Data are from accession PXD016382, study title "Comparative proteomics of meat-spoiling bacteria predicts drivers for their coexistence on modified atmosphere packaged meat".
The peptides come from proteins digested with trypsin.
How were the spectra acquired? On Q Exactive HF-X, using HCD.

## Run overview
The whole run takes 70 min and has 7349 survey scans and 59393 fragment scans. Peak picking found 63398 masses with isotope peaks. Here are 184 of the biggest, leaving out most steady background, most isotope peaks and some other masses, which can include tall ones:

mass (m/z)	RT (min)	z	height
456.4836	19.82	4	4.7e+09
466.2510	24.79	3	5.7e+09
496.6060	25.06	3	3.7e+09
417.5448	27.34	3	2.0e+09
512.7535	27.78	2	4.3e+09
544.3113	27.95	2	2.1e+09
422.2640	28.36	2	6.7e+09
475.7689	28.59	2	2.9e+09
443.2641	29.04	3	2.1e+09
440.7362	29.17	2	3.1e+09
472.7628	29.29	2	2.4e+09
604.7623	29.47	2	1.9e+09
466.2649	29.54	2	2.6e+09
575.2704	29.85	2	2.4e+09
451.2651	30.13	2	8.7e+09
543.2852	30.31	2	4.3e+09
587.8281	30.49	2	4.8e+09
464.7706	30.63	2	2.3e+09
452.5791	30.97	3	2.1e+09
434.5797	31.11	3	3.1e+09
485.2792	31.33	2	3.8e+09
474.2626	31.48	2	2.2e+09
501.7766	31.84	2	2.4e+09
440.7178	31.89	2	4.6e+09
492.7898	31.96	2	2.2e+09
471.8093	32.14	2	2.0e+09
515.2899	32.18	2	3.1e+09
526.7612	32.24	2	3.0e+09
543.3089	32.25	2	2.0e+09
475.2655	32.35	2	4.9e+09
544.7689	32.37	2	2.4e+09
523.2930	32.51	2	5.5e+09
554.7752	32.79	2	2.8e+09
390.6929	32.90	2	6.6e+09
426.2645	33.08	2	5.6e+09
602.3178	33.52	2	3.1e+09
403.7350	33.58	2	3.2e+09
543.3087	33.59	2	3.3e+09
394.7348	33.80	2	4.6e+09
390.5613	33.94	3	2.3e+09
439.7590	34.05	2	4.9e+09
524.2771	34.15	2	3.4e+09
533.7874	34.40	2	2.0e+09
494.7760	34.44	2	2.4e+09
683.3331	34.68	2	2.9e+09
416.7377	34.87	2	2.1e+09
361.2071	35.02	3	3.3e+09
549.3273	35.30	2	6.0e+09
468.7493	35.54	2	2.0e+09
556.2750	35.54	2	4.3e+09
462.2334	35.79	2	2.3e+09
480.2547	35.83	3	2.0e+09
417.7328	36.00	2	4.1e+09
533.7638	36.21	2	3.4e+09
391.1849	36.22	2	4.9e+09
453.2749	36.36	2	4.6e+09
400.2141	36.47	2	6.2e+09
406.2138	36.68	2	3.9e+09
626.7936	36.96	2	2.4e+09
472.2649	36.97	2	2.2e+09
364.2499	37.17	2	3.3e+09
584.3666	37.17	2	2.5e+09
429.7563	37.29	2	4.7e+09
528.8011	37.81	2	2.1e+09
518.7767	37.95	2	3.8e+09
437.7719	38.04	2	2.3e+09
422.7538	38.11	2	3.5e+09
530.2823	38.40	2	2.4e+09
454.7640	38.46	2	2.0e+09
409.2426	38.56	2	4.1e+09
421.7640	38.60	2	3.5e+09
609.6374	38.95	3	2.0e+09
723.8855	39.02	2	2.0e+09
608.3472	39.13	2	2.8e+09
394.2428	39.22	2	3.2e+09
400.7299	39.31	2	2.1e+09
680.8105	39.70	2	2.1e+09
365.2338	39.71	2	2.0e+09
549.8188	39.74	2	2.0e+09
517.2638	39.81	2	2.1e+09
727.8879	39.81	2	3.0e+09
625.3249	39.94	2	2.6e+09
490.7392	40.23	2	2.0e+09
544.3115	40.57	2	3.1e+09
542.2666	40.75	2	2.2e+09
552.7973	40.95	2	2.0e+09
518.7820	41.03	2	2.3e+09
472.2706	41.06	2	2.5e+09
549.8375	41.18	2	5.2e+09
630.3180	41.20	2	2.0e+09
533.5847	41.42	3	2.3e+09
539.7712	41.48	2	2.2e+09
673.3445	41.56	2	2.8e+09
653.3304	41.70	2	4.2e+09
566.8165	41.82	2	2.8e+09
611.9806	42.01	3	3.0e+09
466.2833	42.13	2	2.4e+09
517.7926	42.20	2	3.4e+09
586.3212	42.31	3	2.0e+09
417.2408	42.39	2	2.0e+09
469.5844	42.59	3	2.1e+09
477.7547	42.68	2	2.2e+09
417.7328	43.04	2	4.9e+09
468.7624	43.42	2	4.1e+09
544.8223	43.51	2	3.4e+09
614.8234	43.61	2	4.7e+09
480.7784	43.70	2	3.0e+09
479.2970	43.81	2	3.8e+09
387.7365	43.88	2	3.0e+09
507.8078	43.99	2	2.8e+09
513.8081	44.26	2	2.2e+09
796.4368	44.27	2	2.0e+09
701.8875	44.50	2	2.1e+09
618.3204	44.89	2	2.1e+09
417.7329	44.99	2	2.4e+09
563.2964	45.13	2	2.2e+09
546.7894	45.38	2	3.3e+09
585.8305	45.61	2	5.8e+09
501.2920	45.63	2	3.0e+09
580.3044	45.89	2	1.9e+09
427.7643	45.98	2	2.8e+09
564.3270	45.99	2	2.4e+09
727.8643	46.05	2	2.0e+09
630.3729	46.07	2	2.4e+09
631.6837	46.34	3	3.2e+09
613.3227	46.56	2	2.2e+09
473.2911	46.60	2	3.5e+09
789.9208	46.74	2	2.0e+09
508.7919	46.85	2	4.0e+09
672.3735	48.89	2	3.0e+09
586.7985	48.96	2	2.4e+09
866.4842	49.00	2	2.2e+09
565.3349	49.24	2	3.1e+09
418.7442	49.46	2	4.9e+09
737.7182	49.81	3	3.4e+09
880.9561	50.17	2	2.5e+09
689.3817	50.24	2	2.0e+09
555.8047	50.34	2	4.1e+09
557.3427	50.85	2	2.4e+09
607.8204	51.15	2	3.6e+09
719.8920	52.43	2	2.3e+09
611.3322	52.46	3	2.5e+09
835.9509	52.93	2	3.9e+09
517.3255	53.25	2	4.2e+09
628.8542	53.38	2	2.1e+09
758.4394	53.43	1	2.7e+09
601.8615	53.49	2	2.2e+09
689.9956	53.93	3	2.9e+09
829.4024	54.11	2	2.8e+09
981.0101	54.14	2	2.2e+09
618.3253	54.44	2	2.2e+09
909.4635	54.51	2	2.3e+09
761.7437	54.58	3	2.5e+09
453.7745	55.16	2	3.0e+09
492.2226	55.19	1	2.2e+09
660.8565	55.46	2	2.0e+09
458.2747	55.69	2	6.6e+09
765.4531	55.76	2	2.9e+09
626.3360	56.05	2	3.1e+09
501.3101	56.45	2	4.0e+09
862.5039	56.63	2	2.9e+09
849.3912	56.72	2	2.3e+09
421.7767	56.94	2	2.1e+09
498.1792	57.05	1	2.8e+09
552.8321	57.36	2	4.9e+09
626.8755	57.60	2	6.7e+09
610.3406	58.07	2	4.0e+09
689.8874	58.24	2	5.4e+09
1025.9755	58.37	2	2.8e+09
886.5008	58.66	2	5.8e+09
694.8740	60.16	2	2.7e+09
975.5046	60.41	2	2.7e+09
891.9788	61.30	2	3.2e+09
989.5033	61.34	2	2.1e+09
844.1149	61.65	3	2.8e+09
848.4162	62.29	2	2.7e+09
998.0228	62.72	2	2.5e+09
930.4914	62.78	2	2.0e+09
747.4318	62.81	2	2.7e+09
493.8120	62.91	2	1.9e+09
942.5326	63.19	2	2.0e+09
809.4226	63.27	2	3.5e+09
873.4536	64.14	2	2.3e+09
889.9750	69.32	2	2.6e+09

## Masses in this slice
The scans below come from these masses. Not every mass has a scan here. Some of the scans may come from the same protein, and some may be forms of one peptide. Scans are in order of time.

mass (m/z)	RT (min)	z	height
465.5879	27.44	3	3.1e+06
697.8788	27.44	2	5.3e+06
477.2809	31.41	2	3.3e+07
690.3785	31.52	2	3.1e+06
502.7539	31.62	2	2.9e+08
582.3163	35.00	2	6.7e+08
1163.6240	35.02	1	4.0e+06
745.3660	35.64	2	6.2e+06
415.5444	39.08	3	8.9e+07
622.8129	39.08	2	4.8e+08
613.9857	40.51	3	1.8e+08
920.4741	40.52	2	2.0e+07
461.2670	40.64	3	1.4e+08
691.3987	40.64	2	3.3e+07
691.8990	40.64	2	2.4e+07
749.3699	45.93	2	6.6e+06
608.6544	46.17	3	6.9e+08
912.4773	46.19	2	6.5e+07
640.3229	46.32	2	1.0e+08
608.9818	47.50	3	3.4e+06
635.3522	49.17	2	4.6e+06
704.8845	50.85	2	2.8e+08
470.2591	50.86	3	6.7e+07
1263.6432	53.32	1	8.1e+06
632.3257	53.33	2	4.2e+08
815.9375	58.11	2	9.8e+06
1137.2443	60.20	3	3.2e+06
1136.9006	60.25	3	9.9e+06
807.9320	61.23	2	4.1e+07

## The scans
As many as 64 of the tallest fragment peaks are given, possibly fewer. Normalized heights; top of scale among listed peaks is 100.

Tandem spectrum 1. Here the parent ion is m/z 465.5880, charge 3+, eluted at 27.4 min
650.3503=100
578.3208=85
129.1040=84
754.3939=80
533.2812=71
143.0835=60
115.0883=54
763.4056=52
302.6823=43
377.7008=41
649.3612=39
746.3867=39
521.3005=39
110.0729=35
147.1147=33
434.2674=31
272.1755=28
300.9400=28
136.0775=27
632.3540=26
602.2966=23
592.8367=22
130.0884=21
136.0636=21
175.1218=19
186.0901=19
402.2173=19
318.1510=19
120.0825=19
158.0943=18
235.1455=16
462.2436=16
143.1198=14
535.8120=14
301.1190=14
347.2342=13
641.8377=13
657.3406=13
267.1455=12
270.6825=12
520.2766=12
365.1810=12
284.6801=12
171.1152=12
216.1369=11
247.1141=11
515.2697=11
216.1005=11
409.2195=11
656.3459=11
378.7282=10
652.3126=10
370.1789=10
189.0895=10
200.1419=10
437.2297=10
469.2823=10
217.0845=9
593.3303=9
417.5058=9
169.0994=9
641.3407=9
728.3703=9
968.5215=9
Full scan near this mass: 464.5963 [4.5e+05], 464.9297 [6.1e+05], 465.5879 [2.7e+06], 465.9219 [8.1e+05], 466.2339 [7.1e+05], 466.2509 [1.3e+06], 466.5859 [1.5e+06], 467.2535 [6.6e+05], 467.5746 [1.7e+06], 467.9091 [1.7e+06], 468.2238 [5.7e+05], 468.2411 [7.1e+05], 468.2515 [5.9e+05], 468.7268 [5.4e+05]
Marked peaks:
129.1040	y1-H2O
130.0884	y1-NH3
147.1147	y1
216.1005	AGS internal
216.1369	b2
267.1455	b5^2
318.1510	VM[Oxidation]A internal
347.2342	y3
409.2195	b8^2
434.2674	y4
462.2436	b4
469.2823	b5-CH4SO
515.2697	b5-H2O
521.3005	y5
533.2812	b5
578.3208	y6
632.3540	b6
649.3612	y7
763.4056	y8
Peptide candidates:
1) SKVM[Oxidation]AVNAGSSSLK (almost certain, 99%)

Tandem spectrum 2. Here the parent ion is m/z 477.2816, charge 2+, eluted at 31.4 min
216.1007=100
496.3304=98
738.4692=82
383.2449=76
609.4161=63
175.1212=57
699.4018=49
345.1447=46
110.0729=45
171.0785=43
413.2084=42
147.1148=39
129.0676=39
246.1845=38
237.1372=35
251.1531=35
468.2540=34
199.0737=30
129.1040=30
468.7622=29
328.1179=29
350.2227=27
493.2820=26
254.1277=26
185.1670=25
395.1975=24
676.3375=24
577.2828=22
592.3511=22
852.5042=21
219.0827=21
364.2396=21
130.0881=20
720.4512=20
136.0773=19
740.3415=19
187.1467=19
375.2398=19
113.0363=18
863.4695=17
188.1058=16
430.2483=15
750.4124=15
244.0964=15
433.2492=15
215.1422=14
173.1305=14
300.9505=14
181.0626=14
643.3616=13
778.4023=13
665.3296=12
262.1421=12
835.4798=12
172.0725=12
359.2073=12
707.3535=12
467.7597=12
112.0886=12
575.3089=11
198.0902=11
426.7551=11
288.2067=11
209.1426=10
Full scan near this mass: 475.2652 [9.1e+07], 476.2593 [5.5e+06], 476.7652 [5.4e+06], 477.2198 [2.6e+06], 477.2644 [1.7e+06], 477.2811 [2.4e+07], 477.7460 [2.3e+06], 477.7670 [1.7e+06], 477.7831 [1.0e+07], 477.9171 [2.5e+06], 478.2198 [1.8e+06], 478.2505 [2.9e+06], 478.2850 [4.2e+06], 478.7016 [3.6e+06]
Marked peaks:
110.0729	Imm-H
129.1040	y1-H2O
130.0881	y1-NH3
147.1148	y1
188.1058	a2
198.0902	b2-H2O
199.0737	b2-NH3
209.1426	HV-CO internal
216.1007	b2
237.1372	HV internal
244.0964	NE internal
246.1845	y2
251.1531	IH internal
328.1179	b3-NH3
345.1447	b3
350.2227	IHV internal
364.2396	IIH internal
383.2449	y3
426.7551	y7^2
468.7622	p-NH3^2
493.2820	EIIH internal
496.3304	y4
609.4161	y5
720.4512	y6-H2O
835.4798	y7-NH3
852.5042	y7
Peptide candidates:
1) TNEIIHVK (almost certain, 99%)

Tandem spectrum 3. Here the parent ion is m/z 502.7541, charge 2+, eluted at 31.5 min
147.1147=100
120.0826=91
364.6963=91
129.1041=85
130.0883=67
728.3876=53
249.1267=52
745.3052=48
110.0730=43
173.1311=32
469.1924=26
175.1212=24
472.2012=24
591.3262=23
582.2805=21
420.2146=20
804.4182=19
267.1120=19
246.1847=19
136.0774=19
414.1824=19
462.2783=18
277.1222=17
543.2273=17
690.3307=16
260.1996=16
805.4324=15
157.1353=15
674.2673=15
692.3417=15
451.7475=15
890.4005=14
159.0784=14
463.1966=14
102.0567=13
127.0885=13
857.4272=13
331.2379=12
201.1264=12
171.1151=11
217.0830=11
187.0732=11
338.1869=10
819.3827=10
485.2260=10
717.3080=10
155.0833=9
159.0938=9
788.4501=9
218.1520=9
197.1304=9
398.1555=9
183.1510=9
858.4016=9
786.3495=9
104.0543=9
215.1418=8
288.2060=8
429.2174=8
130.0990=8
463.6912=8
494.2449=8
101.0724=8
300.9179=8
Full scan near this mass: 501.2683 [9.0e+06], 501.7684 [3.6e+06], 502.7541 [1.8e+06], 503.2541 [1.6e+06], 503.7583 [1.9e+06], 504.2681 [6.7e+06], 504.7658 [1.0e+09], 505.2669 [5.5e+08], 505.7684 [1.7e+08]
Marked peaks:
102.0567	Imm-E
104.0543	Imm-M
110.0730	Imm-H
120.0826	Imm-F
129.1041	y1-H2O
130.0883	y1-NH3
147.1147	y1
249.1267	a2
260.1996	y2
267.1120	EH internal
277.1222	b2
331.2379	y3
364.6963	y6^2
398.1555	HEM internal
414.1824	b3
420.2146	y7-H2O^2
429.2174	y7^2
462.2783	y4
469.1924	HEMA internal
494.2449	p-NH3^2
543.2273	b4
591.3262	y5
674.2673	b5
717.3080	a6
728.3876	y6
745.3052	b6
857.4272	y7
858.4016	b7
Peptide candidates:
1) FEHEMAIK (almost certain, 99%)

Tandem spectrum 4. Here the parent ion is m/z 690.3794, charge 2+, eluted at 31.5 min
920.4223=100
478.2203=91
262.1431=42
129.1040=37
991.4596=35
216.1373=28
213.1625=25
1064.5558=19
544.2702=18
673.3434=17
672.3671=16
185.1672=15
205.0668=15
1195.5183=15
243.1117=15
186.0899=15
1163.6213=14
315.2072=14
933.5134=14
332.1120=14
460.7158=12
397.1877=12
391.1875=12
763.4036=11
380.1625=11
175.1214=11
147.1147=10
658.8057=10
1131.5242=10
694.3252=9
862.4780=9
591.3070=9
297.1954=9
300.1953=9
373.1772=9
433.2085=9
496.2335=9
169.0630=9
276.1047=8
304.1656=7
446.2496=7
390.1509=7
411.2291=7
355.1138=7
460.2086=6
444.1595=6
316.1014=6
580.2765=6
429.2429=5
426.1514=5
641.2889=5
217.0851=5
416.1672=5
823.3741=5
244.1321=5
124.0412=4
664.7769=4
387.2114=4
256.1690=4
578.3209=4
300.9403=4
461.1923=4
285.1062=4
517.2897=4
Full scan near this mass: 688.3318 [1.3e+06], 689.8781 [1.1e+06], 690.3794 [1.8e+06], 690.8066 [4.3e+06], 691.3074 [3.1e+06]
Marked peaks:
129.1040	y1-H2O
147.1147	y1
216.1373	b2
297.1954	b3-H2O
315.2072	b3
446.2496	b4
517.2897	b5
578.3209	y6
763.4036	y8
862.4780	y9
933.5134	y10
1064.5558	y11
1163.6213	y12
Peptide candidates:
1) SKVMAVNAGSSSLK picked at isotope +1 (almost certain, 99%)

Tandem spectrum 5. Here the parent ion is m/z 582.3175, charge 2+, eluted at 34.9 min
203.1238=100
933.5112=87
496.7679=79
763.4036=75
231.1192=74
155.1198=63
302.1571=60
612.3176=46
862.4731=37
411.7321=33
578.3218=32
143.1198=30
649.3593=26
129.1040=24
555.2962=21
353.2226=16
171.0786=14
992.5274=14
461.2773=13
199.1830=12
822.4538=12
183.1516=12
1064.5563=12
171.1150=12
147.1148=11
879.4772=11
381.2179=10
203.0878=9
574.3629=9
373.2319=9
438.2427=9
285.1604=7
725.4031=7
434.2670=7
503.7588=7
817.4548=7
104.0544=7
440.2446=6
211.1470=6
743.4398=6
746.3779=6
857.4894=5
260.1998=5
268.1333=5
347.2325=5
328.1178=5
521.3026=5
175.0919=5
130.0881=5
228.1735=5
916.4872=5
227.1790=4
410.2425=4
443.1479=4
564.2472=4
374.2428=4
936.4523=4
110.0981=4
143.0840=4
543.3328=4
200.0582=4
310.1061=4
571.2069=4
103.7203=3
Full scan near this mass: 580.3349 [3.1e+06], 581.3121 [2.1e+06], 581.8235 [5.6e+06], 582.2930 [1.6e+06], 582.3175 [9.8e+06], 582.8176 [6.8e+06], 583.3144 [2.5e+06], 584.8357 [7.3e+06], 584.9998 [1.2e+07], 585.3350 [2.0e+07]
Against scan 1, this peptide measures about 231.12 Da lighter. The peaks in common include scan 1's y1, y3, y4, y5, y6, y7 and y8. Shifted by that mass: that scan's b4 to 231.1192 (b2 here), b5 to 302.1571 (b3 here).
Marked peaks:
104.0544	Imm-M
129.1040	y1-H2O
130.0881	y1-NH3
143.1198	AV-CO internal
147.1148	y1
171.1150	AV internal
175.0919	MA-CO internal
203.0878	MA internal
203.1238	a2
231.1192	b2
260.1998	y2
285.1604	AVN internal
302.1571	b3
347.2325	y3
434.2670	y4
521.3026	y5
578.3218	y6
649.3593	y7
746.3779	y8-NH3
763.4036	y8
862.4731	y9
916.4872	y10-NH3
933.5112	y10
1064.5563	y11
Peptide candidates:
1) VMAVNAGSSSLK (almost certain, 99%)

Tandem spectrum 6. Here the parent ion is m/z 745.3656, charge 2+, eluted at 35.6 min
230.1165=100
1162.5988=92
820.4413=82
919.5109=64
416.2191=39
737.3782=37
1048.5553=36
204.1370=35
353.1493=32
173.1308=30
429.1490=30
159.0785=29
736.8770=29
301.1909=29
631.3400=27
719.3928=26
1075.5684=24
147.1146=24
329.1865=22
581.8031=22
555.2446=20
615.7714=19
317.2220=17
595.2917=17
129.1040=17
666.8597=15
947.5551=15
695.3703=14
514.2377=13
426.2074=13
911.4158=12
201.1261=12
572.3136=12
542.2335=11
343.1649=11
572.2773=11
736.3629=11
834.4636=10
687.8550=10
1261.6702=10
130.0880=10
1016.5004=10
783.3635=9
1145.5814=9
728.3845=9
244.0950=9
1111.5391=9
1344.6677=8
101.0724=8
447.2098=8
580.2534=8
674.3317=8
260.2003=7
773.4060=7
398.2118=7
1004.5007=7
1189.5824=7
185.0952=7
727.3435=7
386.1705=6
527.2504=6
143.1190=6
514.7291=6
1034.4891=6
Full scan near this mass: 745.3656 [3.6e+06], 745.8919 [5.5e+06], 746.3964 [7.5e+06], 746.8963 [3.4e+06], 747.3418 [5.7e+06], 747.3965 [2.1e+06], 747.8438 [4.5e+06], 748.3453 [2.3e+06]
Against scan 3, this peptide measures about 485.22 Da heavier. Shared peaks include scan 3's y1, y2 and y6.
Marked peaks:
101.0724	Imm-Q
129.1040	y1-H2O
130.0880	y1-NH3
147.1146	y1
260.2003	y2
514.7291	b9^2
580.2534	b10^2
615.7714	b11^2
687.8550	y12^2
728.3845	y6
736.3629	p-H2O^2
1004.5007	y8
Peptide candidates:
1) N[Deamidated]GGQKFEHEMAIK (highly likely, 85%)

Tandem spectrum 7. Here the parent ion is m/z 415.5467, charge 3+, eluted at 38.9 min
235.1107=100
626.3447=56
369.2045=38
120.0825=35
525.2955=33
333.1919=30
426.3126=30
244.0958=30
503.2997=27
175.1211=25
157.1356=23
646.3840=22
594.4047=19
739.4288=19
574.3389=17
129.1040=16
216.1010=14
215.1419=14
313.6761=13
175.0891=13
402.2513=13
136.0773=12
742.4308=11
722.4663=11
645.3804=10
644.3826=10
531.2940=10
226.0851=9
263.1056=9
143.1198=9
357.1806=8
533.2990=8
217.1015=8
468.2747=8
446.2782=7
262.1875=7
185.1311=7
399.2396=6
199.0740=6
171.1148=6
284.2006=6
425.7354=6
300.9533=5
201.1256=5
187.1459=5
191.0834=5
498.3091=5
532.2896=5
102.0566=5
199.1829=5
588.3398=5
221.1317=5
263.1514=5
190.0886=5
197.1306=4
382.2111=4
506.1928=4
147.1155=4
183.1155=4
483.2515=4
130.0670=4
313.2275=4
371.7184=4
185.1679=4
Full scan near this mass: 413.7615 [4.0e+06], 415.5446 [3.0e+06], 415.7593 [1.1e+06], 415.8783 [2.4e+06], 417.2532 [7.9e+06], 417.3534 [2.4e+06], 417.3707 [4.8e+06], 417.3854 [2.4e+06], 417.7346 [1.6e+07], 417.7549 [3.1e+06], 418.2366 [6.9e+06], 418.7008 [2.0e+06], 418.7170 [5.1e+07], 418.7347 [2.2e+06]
Marked peaks:
102.0566	Imm-E
120.0825	Imm-F
175.1211	y1
187.1459	IT-CO internal
197.1306	IT-H2O internal
215.1419	IT internal
216.1010	NE-CO internal
226.0851	NE-H2O internal
235.1107	a2
244.0958	NE internal
263.1056	b2
263.1514	y5^2
313.6761	y6^2
357.1806	NEI internal
369.2045	y3
425.7354	y8-H2O^2
468.2747	y4
483.2515	y9-NH3^2
506.1928	b4
525.2955	y5
626.3447	y6
739.4288	y7
Peptide candidates:
1) DFNEITGVGHR (highly likely, 90%)

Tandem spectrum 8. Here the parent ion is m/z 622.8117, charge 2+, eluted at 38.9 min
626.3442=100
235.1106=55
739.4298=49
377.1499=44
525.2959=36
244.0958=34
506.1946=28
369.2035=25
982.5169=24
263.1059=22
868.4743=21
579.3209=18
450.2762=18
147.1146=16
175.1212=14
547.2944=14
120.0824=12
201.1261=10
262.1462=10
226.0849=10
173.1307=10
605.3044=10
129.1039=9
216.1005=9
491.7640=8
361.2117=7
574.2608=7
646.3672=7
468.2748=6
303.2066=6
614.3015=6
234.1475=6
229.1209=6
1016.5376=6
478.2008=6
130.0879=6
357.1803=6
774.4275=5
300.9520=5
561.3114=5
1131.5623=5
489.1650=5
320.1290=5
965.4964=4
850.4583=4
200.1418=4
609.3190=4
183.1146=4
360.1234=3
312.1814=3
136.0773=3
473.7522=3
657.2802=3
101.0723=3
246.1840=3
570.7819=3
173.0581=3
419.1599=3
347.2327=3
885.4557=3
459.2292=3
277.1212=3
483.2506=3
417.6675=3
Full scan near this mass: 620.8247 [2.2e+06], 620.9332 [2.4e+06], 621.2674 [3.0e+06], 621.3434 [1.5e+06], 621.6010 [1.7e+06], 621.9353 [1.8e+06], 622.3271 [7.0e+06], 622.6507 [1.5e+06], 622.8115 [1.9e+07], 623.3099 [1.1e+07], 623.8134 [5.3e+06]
Same neutral mass as scan 7, at another charge and at about the same time. Shared peaks include that scan's b2, b4, y1, y3, y4, y5, y6 and y7.
Marked peaks:
120.0824	Imm-F
175.1212	y1
216.1005	NE-CO internal
226.0849	NE-H2O internal
235.1106	a2
244.0958	NE internal
263.1059	b2
312.1814	y2
357.1803	NEI internal
360.1234	b3-NH3
361.2117	y7-H2O^2
369.2035	y3
377.1499	b3
468.2748	y4
478.2008	a4
483.2506	y9-NH3^2
489.1650	b4-NH3
491.7640	y9^2
506.1946	b4
525.2959	y5
609.3190	y6-NH3
614.3015	p-NH3^2
626.3442	y6
739.4298	y7
850.4583	y8-H2O
868.4743	y8
965.4964	y9-NH3
982.5169	y9
Peptide candidates:
1) DFNEITGVGHR (almost certain, 99%)
Probable second peptide in the scan: LDNQQVWVDK [z=2] - y1 147.1146, b2 229.1209, y4 547.2944, y5 646.3672, y6 774.4275, y9 1131.5623

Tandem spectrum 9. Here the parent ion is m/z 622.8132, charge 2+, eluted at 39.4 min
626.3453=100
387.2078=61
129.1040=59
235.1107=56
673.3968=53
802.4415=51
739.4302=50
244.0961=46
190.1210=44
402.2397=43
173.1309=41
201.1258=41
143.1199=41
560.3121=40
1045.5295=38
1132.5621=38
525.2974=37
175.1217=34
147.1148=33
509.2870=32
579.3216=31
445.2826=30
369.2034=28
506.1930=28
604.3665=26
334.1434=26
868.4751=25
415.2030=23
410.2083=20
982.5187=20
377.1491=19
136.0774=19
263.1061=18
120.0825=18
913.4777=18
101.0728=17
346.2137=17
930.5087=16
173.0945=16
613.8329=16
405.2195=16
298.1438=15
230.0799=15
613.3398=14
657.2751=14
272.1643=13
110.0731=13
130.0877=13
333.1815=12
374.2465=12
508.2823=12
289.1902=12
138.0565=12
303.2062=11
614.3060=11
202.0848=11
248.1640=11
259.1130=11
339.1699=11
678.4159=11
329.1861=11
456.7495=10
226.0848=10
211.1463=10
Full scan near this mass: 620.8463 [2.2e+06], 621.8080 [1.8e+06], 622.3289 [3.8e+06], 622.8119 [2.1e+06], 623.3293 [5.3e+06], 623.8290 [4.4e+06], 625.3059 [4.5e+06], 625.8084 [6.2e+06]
Same precursor as scan 8 and at about the same time. Shared peaks include scan 8's b4, y1, y3, y5, y6, y7, y8 and y9.
Marked peaks:
110.0731	Imm-H
120.0825	Imm-F
175.1217	y1
235.1107	a2
263.1061	b2
272.1643	ITG internal
369.2034	y3
377.1491	b3
506.1930	b4
525.2974	y5
626.3453	y6
739.4302	y7
868.4751	y8
982.5187	y9
Peptide candidates:
1) DFNEITGVGHR (almost certain, 99%)

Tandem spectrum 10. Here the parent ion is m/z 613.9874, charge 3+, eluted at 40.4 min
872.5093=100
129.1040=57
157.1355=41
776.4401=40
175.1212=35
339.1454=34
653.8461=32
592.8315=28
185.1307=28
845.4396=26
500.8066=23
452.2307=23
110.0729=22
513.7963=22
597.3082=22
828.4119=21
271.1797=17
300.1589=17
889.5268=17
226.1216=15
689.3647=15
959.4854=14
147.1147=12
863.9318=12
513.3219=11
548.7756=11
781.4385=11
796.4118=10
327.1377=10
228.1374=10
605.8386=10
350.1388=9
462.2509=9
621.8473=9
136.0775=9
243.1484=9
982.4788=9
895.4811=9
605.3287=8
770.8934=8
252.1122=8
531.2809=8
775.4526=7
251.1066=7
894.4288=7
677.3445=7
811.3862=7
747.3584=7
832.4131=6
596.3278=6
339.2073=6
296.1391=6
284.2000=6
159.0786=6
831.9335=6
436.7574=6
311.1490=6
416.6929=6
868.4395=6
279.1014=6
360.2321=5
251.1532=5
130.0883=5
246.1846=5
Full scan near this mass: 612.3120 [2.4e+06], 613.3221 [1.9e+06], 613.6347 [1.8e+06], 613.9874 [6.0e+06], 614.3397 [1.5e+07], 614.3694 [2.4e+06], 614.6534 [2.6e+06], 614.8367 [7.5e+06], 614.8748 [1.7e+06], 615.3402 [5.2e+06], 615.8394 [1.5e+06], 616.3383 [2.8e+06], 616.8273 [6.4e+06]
Marked peaks:
110.0729	Imm-H
136.0775	Imm-Y
157.1355	a2
175.1212	y1
185.1307	b2
271.1797	y2-NH3
300.1589	b3
350.1388	ADY internal
462.2509	PLHN internal
548.7756	y10^2
621.8473	y12-CH4SO^2
653.8461	y12^2
677.3445	y6
689.3647	y13^2
770.8934	y14^2
781.4385	y8-CH4SO
796.4118	y15-CH4SO^2
828.4119	y15^2
831.9335	y16-CH4SO^2
845.4396	y8
863.9318	y16^2
895.4811	y9-CH4SO
959.4854	y9
Peptide candidates:
1) LADYAPLHNPANAM[Oxidation]GIR (almost certain, 99%)

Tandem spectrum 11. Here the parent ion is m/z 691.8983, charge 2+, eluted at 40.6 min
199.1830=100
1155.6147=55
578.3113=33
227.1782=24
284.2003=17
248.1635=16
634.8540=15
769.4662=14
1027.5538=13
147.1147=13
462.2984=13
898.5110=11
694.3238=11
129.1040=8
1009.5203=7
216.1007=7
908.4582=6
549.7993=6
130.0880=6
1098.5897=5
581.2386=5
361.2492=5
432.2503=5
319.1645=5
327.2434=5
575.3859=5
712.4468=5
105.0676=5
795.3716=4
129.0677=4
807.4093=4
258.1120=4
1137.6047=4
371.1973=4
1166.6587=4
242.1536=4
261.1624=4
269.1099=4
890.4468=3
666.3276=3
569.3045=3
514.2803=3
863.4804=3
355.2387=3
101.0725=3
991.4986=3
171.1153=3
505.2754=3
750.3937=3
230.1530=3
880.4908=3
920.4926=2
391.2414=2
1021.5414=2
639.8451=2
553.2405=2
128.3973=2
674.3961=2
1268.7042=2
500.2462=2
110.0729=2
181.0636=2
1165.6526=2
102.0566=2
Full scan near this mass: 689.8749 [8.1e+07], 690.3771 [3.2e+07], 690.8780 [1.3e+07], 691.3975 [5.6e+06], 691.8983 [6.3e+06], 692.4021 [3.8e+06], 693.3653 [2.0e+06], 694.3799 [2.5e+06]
Marked peaks:
101.0725	GA-CO internal
102.0566	Imm-E
110.0729	Imm-H
129.0677	GA internal
129.1040	y1-H2O
130.0880	y1-NH3
147.1147	y1
171.1153	IG internal
199.1830	a2
227.1782	b2
230.1530	y2-H2O
242.1536	IGA internal
248.1635	y2
258.1120	GAE internal
284.2003	b3
327.2434	a4
355.2387	b4
361.2492	y3
371.1973	IGAE internal
462.2984	y4
505.2754	y9-H2O^2
514.2803	y9^2
549.7993	y10^2
569.3045	y11-H2O^2
575.3859	y5
578.3113	y11^2
634.8540	y12^2
712.4468	y6
769.4662	y7
807.4093	b8
898.5110	y8
920.4926	b9
1021.5414	b10
1027.5538	y9
1098.5897	y10
1137.6047	y11-H2O
1155.6147	y11
1268.7042	y12
Peptide candidates:
1) LIGAEEGHITLTK picked at isotope +1 (almost certain, 99%)

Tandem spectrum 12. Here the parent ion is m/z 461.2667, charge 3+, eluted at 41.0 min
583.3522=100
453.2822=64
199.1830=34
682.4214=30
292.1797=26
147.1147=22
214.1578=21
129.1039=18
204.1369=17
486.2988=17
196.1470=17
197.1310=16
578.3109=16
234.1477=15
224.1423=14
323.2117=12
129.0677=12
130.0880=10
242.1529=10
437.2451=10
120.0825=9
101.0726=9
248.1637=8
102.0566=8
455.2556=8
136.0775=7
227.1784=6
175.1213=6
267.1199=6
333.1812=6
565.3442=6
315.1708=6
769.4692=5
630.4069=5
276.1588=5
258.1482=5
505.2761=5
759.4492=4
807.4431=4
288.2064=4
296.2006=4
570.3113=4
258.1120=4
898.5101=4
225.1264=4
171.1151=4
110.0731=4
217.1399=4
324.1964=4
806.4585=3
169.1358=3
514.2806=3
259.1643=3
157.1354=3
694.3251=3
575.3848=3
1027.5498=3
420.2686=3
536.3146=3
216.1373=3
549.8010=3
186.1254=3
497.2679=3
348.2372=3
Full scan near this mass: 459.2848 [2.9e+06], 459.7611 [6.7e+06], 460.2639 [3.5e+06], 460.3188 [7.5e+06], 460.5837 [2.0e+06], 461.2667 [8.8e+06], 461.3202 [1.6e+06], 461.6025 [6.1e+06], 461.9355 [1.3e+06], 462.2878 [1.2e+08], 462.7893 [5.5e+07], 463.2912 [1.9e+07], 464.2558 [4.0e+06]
Marked peaks:
102.0566	Imm-E
110.0731	Imm-H
129.1039	y1-H2O
130.0880	y1-NH3
147.1147	y1
199.1830	a2
227.1784	b2
248.1637	y2
505.2761	y9-H2O^2
514.2806	y9^2
549.8010	y10^2
575.3848	y5
578.3109	y11^2
769.4692	y7
898.5101	y8
1027.5498	y9
Peptide candidates:
1) LIGAEEGHITLTK (almost certain, 99%)

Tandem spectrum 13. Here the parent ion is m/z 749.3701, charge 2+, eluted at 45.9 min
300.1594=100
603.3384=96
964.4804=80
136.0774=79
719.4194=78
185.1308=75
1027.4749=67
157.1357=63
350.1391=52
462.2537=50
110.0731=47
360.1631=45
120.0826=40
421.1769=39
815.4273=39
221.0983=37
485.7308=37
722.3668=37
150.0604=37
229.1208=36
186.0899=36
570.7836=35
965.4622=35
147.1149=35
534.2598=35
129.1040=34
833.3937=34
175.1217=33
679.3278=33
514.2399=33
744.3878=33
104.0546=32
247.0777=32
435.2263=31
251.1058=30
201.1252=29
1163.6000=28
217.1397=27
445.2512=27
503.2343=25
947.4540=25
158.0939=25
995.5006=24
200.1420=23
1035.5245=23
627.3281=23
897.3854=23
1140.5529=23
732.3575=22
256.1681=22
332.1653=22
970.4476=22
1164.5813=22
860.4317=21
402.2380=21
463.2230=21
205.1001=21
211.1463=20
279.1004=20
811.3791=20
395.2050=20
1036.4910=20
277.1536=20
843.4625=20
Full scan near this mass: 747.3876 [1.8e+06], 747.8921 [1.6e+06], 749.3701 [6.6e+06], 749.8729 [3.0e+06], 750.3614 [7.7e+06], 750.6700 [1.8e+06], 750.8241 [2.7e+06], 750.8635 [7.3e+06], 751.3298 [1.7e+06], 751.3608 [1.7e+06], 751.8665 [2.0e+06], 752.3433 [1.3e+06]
Compared with scan 10, the neutral mass is about 342.21 Da lighter. Shared peaks include scan 10's b2 and b3. Moved by the same mass: that scan's y8 to 503.2343 (y5 here).
Marked peaks:
104.0546	Imm-M
110.0731	Imm-H
136.0774	Imm-Y
150.0604	y1
157.1357	a2
185.1308	b2
221.0983	y2
300.1594	b3
332.1653	YAP internal
350.1391	ADY internal
421.1769	ADYA internal
435.2263	a4
445.2512	YAPL internal
462.2537	PLHN internal
463.2230	b4
503.2343	y5
534.2598	b5
947.4540	y9-NH3
964.4804	y9
995.5006	b9
1035.5245	y10
1163.6000	b11
Peptide candidates:
1) LADYAPLHNPANAM (almost certain, 99%)

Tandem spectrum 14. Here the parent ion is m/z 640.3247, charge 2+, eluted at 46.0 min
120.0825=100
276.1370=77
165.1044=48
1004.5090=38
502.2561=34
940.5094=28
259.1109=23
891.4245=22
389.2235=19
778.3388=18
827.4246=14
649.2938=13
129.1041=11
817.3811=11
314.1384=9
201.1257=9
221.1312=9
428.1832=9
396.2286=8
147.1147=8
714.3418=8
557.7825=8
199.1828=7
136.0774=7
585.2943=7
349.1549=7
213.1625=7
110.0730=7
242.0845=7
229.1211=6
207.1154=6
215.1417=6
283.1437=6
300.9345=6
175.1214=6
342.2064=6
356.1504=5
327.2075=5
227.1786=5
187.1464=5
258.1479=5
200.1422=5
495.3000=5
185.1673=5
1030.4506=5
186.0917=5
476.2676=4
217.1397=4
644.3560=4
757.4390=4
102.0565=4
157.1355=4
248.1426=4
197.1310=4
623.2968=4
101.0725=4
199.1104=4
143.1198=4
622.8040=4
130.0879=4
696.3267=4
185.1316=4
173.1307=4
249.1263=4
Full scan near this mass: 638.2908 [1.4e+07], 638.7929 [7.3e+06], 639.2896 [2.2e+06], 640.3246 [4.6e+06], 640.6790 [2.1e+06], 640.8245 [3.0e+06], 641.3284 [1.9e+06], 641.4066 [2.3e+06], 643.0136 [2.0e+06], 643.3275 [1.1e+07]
Marked peaks:
101.0725	Imm-Q
102.0565	Imm-E
120.0825	Imm-F
129.1041	y1-H2O
130.0879	y1-NH3
147.1147	y1
199.1828	LL-CO internal
227.1786	LL internal
248.1426	a2
258.1479	y2-H2O
259.1109	b2-NH3
276.1370	b2
356.1504	PEE internal
389.2235	b3
502.2561	y4
557.7825	y9-H2O^2
585.2943	y5-CH4SO
649.2938	y5
714.3418	y6-CH4SO
778.3388	y6
827.4246	y7-CH4SO
891.4245	y7
940.5094	y8-CH4SO
1004.5090	y8
Peptide candidates:
1) FQLLEM[Oxidation]PEEK (almost certain, 99%)

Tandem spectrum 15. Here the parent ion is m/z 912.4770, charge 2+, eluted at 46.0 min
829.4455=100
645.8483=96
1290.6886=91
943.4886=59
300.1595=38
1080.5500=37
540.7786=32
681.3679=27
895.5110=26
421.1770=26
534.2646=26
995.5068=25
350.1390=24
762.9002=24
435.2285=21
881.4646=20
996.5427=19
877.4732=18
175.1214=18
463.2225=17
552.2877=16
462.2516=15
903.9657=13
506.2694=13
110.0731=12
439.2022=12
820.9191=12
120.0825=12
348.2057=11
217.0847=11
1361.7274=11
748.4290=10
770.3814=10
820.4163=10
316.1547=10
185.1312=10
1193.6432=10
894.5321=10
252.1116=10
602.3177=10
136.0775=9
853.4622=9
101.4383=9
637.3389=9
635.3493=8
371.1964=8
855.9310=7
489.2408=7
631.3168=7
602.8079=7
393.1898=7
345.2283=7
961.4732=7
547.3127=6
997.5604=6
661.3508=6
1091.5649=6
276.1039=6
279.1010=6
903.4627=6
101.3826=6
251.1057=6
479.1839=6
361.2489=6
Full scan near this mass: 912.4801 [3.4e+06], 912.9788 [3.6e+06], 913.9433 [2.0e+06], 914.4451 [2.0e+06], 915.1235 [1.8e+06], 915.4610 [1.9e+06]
Compared with scan 10, the neutral mass is about 16.00 Da lighter. Shared peaks include scan 10's b2, b3 and y1. Shifted by that mass, divided by the ion's charge: scan 10's y6 to 661.3508, y8 to 829.4455, y9 to 943.4886, y10^2 to 540.7786, y12^2 to 645.8483.
Marked peaks:
110.0731	Imm-H
136.0775	Imm-Y
175.1214	y1
185.1312	b2
251.1057	DY-CO internal
252.1116	HN internal
279.1010	DY internal
300.1595	b3
345.2283	y3
348.2057	PLH internal
350.1390	ADY internal
421.1770	ADYA internal
435.2285	a4
462.2516	PLHN internal
463.2225	b4
506.2694	a5
534.2646	b5
540.7786	y10^2
547.3127	y5
631.3168	b6
637.3389	y12-NH3^2
645.8483	y12^2
661.3508	y6
681.3679	y13^2
762.9002	y14^2
820.4163	y15^2
820.9191	y15^2+i
829.4455	y8
853.4622	a8
855.9310	y16^2
881.4646	b8
903.4627	p-H2O^2
903.9657	p-NH3^2
943.4886	y9
995.5068	b9
1080.5500	y10
1193.6432	y11
1290.6886	y12
1361.7274	y13
Peptide candidates:
1) LADYAPLHNPANAMGIR (almost certain, 99%)

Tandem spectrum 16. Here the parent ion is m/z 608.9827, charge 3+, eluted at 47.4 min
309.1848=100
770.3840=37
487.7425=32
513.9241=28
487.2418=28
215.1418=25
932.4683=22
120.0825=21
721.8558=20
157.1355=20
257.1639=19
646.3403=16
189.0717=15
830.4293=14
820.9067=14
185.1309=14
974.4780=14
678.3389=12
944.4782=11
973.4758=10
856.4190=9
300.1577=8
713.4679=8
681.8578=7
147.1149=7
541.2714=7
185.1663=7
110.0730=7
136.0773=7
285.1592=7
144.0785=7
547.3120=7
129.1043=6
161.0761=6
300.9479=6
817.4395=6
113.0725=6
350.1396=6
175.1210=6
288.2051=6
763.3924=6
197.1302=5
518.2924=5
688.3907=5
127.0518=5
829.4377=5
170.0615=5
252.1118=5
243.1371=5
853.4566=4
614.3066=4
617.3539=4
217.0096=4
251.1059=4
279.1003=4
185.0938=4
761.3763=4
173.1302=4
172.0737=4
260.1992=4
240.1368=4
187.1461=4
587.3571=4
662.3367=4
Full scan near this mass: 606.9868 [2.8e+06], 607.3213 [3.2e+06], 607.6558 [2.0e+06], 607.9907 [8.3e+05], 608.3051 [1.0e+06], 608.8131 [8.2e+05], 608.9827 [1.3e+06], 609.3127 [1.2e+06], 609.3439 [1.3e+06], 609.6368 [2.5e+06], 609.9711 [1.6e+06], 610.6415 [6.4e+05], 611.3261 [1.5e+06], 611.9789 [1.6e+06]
Against scan 15, this peptide measures about 0.99 Da heavier. Shared peaks include scan 15's b2, b3, y1 and y5. Shifted by that mass, divided by the ion's charge: that scan's y6 to 662.3367, y8 to 830.4293, y9 to 944.4782, y10^2 to 541.2714, y12^2 to 646.3403.
Marked peaks:
110.0730	Imm-H
136.0773	Imm-Y
157.1355	a2
175.1210	y1
185.1309	b2
288.2051	y2
300.1577	b3
350.1396	ADY internal
541.2714	y10^2
547.3120	y5
646.3403	y12^2
662.3367	y6
681.8578	y13^2
763.3924	y14^2
820.9067	y15^2
830.4293	y8
856.4190	y16^2
944.4782	y9
Peptide candidates:
1) LADYAPLHNPAN[Deamidated]AMGIR (highly likely, 95%)

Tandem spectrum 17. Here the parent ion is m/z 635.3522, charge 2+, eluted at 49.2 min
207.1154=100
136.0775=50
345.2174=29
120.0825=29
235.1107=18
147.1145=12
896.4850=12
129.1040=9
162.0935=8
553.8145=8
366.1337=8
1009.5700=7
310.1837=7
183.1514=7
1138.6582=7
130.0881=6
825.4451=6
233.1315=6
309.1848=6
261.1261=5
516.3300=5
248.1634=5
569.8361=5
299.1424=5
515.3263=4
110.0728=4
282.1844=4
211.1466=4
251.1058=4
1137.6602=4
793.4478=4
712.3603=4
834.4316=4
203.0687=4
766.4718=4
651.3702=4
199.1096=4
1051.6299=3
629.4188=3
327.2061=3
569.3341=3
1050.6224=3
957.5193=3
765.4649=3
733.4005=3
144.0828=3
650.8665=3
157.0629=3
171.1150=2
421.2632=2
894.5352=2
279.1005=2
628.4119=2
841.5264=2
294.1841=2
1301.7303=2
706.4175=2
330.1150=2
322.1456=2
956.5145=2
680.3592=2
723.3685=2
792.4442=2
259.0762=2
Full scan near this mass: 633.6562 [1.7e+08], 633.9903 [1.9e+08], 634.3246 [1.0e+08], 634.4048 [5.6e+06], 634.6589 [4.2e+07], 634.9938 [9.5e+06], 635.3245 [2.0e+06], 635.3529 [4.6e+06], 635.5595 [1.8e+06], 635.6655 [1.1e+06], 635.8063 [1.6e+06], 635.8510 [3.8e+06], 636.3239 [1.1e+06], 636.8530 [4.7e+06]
Marked peaks:
129.1040	y1-H2O
130.0881	y1-NH3
136.0775	Imm-Y
147.1145	y1
233.1315	a2
261.1261	b2
282.1844	PLA internal
310.1837	y2
553.8145	y10^2
712.3603	y6
825.4451	y7
896.4850	y8
1009.5700	y9
Peptide candidates:
1) YPLALTDSVYK (highly likely, 90%)

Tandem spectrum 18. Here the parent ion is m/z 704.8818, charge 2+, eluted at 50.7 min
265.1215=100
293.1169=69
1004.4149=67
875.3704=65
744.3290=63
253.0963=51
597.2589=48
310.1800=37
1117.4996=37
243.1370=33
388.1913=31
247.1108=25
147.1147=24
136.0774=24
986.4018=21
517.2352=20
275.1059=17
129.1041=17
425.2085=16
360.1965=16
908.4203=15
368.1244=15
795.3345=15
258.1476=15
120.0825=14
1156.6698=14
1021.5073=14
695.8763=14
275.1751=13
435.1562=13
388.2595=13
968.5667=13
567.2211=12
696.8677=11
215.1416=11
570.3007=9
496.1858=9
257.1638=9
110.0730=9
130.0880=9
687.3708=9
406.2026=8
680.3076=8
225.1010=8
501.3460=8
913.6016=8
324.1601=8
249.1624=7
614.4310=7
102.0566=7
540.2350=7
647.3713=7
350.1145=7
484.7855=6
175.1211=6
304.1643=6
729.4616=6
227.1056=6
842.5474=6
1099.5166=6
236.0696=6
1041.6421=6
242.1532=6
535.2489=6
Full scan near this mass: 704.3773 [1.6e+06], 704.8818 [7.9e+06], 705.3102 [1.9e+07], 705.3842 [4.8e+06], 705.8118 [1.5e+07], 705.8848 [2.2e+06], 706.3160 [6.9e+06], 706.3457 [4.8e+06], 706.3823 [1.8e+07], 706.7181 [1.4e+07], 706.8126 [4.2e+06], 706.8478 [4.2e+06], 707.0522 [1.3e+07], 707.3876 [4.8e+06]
Marked peaks:
110.0730	Imm-H
129.1041	y1-H2O
130.0880	y1-NH3
147.1147	y1
225.1010	a2
253.0963	b2
257.1638	y2-H2O
258.1476	y2-NH3
275.1751	y2
350.1145	b3-H2O
368.1244	b3
388.2595	y3
496.1858	b4
501.3460	y4
567.2211	b5
614.4310	y5
647.3713	y11^2
680.3076	b6
695.8763	p-H2O^2
729.4616	y6
795.3345	b7
842.5474	y7
908.4203	b8
1021.5073	b9
1041.6421	y9
1156.6698	y10
Peptide candidates:
1) DHDQAIDILLQK (almost certain, 99%)
Probable second peptide in the scan: EYIEMFGDDYK [z=2] - b2 293.1169, y2 310.1800, b3 406.2026, y3 425.2085, b4 535.2489, y4 540.2350, y5 597.2589, y6 744.3290, y7 875.3704, y8 1004.4149, y9 1117.4996

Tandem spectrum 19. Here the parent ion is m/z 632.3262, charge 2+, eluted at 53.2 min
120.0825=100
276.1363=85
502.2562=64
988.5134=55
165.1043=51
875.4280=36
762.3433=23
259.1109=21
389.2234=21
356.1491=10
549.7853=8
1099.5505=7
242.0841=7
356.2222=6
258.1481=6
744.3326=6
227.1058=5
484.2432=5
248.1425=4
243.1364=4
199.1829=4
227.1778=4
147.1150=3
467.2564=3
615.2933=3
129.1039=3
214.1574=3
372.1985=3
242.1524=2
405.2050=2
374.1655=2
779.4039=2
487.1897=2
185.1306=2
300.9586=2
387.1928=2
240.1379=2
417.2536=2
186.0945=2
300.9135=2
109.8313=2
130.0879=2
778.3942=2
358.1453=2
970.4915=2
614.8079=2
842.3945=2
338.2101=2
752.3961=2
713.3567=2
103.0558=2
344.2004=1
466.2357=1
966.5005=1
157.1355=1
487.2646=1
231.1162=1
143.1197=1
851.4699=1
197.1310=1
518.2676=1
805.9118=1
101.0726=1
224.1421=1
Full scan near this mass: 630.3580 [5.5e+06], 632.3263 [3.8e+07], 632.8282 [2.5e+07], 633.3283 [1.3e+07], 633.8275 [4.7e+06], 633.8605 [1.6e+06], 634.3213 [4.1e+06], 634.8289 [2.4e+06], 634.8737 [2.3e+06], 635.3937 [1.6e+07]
Relative to scan 14, this peptide measures about 16.00 Da lighter. The peaks in common include scan 14's b2, b3, y1 and y4. Moved by the same mass: that scan's y6 to 762.3433, y7 to 875.4280, y8 to 988.5134.
Marked peaks:
101.0726	Imm-Q
120.0825	Imm-F
129.1039	y1-H2O
130.0879	y1-NH3
147.1150	y1
199.1829	LL-CO internal
214.1574	QL-CO internal
227.1058	PE internal
227.1778	LL internal
242.1524	QL internal
243.1364	LE internal
248.1425	a2
258.1481	y2-H2O
259.1109	b2-NH3
276.1363	b2
338.2101	LLE-H2O internal
356.1491	PEE internal
356.2222	LLE internal
358.1453	EMP internal
372.1985	b3-NH3
387.1928	y3-H2O
389.2234	b3
405.2050	y3
484.2432	y4-H2O
487.1897	EMPE internal
487.2646	LLEM internal
502.2562	y4
549.7853	y9-H2O^2
615.2933	y5-H2O
744.3326	y6-H2O
762.3433	y6
875.4280	y7
988.5134	y8
1099.5505	y9-NH3
Peptide candidates:
1) FQLLEMPEEK (almost certain, 99%)

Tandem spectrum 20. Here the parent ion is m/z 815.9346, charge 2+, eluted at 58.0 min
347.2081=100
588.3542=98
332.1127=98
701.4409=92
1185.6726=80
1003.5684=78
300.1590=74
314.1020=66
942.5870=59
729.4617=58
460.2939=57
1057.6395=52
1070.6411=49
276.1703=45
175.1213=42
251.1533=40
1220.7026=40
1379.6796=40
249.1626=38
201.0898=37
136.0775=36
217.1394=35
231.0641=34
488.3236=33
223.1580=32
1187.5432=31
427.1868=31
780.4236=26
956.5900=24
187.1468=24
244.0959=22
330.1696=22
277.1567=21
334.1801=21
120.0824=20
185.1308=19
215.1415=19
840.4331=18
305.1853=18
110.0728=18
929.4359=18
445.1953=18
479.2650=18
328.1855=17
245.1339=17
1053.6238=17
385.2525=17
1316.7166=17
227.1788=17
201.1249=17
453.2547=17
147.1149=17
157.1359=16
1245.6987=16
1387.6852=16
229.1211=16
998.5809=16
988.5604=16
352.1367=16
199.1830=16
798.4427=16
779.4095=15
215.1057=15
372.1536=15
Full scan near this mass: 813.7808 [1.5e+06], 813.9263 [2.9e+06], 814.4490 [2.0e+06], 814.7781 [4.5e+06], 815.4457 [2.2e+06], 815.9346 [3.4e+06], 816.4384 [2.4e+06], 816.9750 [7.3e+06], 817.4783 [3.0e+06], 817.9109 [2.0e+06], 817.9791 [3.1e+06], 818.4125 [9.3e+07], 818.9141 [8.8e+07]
Marked peaks:
120.0824	Imm-F
136.0775	Imm-Y
147.1149	y1
249.1626	a2
277.1567	b2
334.1801	b3
479.2650	y4
1003.5684	y9
Peptide candidates:
1) YLGFM[Oxidation]PLNTVANFK (highly likely, 90%)

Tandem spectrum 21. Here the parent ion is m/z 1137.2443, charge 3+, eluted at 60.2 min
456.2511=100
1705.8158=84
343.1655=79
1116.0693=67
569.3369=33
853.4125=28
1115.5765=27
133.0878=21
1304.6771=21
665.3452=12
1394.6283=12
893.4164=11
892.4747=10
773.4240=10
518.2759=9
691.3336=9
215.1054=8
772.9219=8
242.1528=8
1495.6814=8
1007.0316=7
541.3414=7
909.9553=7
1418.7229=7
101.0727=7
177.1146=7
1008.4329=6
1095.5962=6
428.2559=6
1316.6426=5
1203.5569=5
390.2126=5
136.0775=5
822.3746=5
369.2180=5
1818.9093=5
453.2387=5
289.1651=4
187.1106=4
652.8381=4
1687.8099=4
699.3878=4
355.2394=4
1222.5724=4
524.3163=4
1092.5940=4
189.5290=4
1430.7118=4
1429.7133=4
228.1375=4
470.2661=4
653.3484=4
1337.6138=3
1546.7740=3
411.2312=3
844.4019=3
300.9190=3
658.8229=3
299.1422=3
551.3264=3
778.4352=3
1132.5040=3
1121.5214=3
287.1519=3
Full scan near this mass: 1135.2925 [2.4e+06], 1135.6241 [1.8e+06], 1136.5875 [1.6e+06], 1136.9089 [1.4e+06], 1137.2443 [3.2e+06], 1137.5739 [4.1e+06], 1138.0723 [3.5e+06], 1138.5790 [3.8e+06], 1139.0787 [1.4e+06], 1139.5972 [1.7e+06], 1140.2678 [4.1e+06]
Marked peaks:
101.0727	Imm-Q
136.0775	Imm-Y
289.1651	y3
390.2126	y4
518.2759	y6
652.8381	y13^2
658.8229	b12^2
665.3452	y7
778.4352	y8
892.4747	y9
1092.5940	y11
1132.5040	b10
1203.5569	b11
1304.6771	y13
1316.6426	b12
1418.7229	y14
1429.7133	b13
1430.7118	b13+i
1546.7740	y15
Peptide candidates:
1) AEKDETDTELALLYAQAQNPDSINIFGATGGR picked at isotope +1 (highly likely, 90%)

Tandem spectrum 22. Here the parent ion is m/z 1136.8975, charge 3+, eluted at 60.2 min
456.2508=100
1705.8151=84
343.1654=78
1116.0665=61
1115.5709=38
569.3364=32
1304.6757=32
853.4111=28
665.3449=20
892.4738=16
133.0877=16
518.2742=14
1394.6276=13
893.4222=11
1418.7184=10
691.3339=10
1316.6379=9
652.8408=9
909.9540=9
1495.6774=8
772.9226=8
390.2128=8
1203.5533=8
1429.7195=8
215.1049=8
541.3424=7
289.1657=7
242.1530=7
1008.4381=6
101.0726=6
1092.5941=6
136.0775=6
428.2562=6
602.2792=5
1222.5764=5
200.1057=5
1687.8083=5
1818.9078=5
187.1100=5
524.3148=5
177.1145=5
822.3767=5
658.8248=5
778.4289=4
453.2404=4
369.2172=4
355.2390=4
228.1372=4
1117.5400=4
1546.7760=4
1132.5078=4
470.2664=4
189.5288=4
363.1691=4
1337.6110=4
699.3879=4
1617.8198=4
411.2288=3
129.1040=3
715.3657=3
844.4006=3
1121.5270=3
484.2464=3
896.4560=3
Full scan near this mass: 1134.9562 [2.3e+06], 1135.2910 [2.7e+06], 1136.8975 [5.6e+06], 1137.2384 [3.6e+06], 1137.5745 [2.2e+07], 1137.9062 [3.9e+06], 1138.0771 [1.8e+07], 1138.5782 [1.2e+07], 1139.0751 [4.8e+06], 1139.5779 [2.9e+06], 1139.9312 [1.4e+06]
Marked peaks:
101.0726	Imm-Q
136.0775	Imm-Y
289.1657	y3
363.1691	YAQ internal
390.2128	y4
428.2562	SINI internal
518.2742	y6
602.2792	b11^2
652.8408	y13^2
658.8248	b12^2
665.3449	y7
715.3657	b13^2
778.4289	y8
892.4738	y9
1092.5941	y11
1132.5078	b10
1203.5533	b11
1304.6757	y13
1316.6379	b12
1418.7184	y14
1429.7195	b13
1546.7760	y15
1617.8198	y16
Peptide candidates:
1) AEKDETDTELALLYAQAQNPDSINIFGATGGR (highly likely, 90%)
Probable second peptide in the scan: DVQLLPLTGDTLDAMGGTEAEK [z=2] - b2 215.1049, b3 343.1654, b4 456.2508, b5 569.3364, y7 691.3339, y8 822.3767, y10 1008.4381, y11 1121.5270, y12 1222.5764, y13 1337.6110, y14 1394.6276, y15 1495.6774, y17 1705.8151, y18 1818.9078

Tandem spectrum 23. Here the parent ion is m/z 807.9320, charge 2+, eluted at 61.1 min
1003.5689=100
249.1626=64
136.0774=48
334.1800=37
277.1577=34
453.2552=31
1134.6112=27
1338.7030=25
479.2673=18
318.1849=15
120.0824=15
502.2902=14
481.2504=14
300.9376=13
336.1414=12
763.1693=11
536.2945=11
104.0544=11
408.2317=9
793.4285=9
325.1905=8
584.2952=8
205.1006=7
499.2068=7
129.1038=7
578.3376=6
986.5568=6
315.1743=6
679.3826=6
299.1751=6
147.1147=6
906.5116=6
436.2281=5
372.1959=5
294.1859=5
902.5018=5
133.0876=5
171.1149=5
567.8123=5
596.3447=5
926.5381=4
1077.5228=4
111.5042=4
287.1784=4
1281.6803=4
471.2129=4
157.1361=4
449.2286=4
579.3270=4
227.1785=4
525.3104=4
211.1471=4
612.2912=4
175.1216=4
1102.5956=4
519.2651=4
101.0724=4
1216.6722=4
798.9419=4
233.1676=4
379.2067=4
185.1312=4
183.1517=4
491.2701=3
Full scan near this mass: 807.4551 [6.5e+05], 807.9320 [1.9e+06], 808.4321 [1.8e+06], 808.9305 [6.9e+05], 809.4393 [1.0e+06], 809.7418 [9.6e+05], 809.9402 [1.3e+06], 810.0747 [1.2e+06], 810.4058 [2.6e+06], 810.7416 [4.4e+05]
Compared with scan 20, this peptide measures about 16.01 Da lighter. Shared peaks include scan 20's b2, b3, y1, y4 and y9.
Marked peaks:
104.0544	Imm-M
120.0824	Imm-F
129.1038	y1-H2O
136.0774	Imm-Y
147.1147	y1
171.1149	LG internal
183.1517	PL-CO internal
205.1006	GF internal
211.1471	PL internal
249.1626	a2
277.1577	b2
294.1859	y2
318.1849	LGF internal
325.1905	PLN internal
334.1800	b3
336.1414	GFM internal
408.2317	y3
449.2286	LGFM internal
453.2552	a4
479.2673	y4
481.2504	b4
502.2902	y9^2
525.3104	PLNTV internal
567.8123	y10^2
578.3376	y5
584.2952	a5
596.3447	PLNTVA internal
612.2912	b5
679.3826	y6
793.4285	y7
906.5116	y8
1003.5689	y9
1134.6112	y10
1281.6803	y11
1338.7030	y12
Peptide candidates:
1) YLGFMPLNTVANFK (almost certain, 99%)

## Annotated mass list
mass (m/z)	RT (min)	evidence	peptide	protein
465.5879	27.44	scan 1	SKVM[Oxidation]AVNAGSSSLK	ackA
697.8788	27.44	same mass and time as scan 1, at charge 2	SKVM[Oxidation]AVNAGSSSLK	ackA
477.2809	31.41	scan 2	TNEIIHVK	Thiamine diphosphokinase (A0A9Q3SZT9)
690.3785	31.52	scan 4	SKVMAVNAGSSSLK picked at isotope +1	ackA
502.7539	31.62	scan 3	FEHEMAIK	ackA
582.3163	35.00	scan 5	VMAVNAGSSSLK	ackA
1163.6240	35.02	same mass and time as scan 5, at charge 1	VMAVNAGSSSLK	ackA
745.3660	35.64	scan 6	N[Deamidated]GGQKFEHEMAIK	ackA
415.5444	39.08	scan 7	DFNEITGVGHR	ackA
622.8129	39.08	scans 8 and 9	DFNEITGVGHR	ackA
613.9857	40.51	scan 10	LADYAPLHNPANAM[Oxidation]GIR	ackA
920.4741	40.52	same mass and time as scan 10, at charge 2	LADYAPLHNPANAM[Oxidation]GIR	ackA
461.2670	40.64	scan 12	LIGAEEGHITLTK	a variant or close relative of ackA
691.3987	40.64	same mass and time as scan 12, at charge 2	LIGAEEGHITLTK	a variant or close relative of ackA
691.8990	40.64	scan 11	LIGAEEGHITLTK picked at isotope +1	a variant or close relative of ackA
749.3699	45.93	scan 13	LADYAPLHNPANAM	ackA
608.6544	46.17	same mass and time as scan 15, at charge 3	LADYAPLHNPANAMGIR	ackA
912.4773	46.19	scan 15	LADYAPLHNPANAMGIR	ackA
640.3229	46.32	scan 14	FQLLEM[Oxidation]PEEK	ackA
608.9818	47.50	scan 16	LADYAPLHNPAN[Deamidated]AMGIR	ackA
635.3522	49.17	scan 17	YPLALTDSVYK	Thiamine diphosphokinase (A0A9Q3SZT9)
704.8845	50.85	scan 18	DHDQAIDILLQK	ackA
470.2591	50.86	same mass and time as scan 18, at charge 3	DHDQAIDILLQK	ackA
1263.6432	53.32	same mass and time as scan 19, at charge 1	FQLLEMPEEK	ackA
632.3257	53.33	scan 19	FQLLEMPEEK	ackA
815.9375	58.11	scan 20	YLGFM[Oxidation]PLNTVANFK	Thiamine diphosphokinase (A0A9Q3SZT9)
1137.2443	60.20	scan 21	AEKDETDTELALLYAQAQNPDSINIFGATGGR picked at isotope +1	Thiamine diphosphokinase (A0A9Q3SZT9)
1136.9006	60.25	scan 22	AEKDETDTELALLYAQAQNPDSINIFGATGGR	Thiamine diphosphokinase (A0A9Q3SZT9)
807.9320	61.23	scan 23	YLGFMPLNTVANFK	Thiamine diphosphokinase (A0A9Q3SZT9)

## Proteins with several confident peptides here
- Scans 1, 3, 4, 5, 6, 7, 8, 9, 10, 11, 12, 13, 14, 15, 16, 18 and 19: 10 peptides of Acetate kinase (ackA, A0AB35G0G8) or of its close relatives.
- Scans 2, 17, 20, 21, 22 and 23: 4 peptides of Thiamine diphosphokinase (KIJ12_08605, A0A9Q3SZT9). These scans cover residues 66-105, 155-168 and 174-184 of its 214 residues.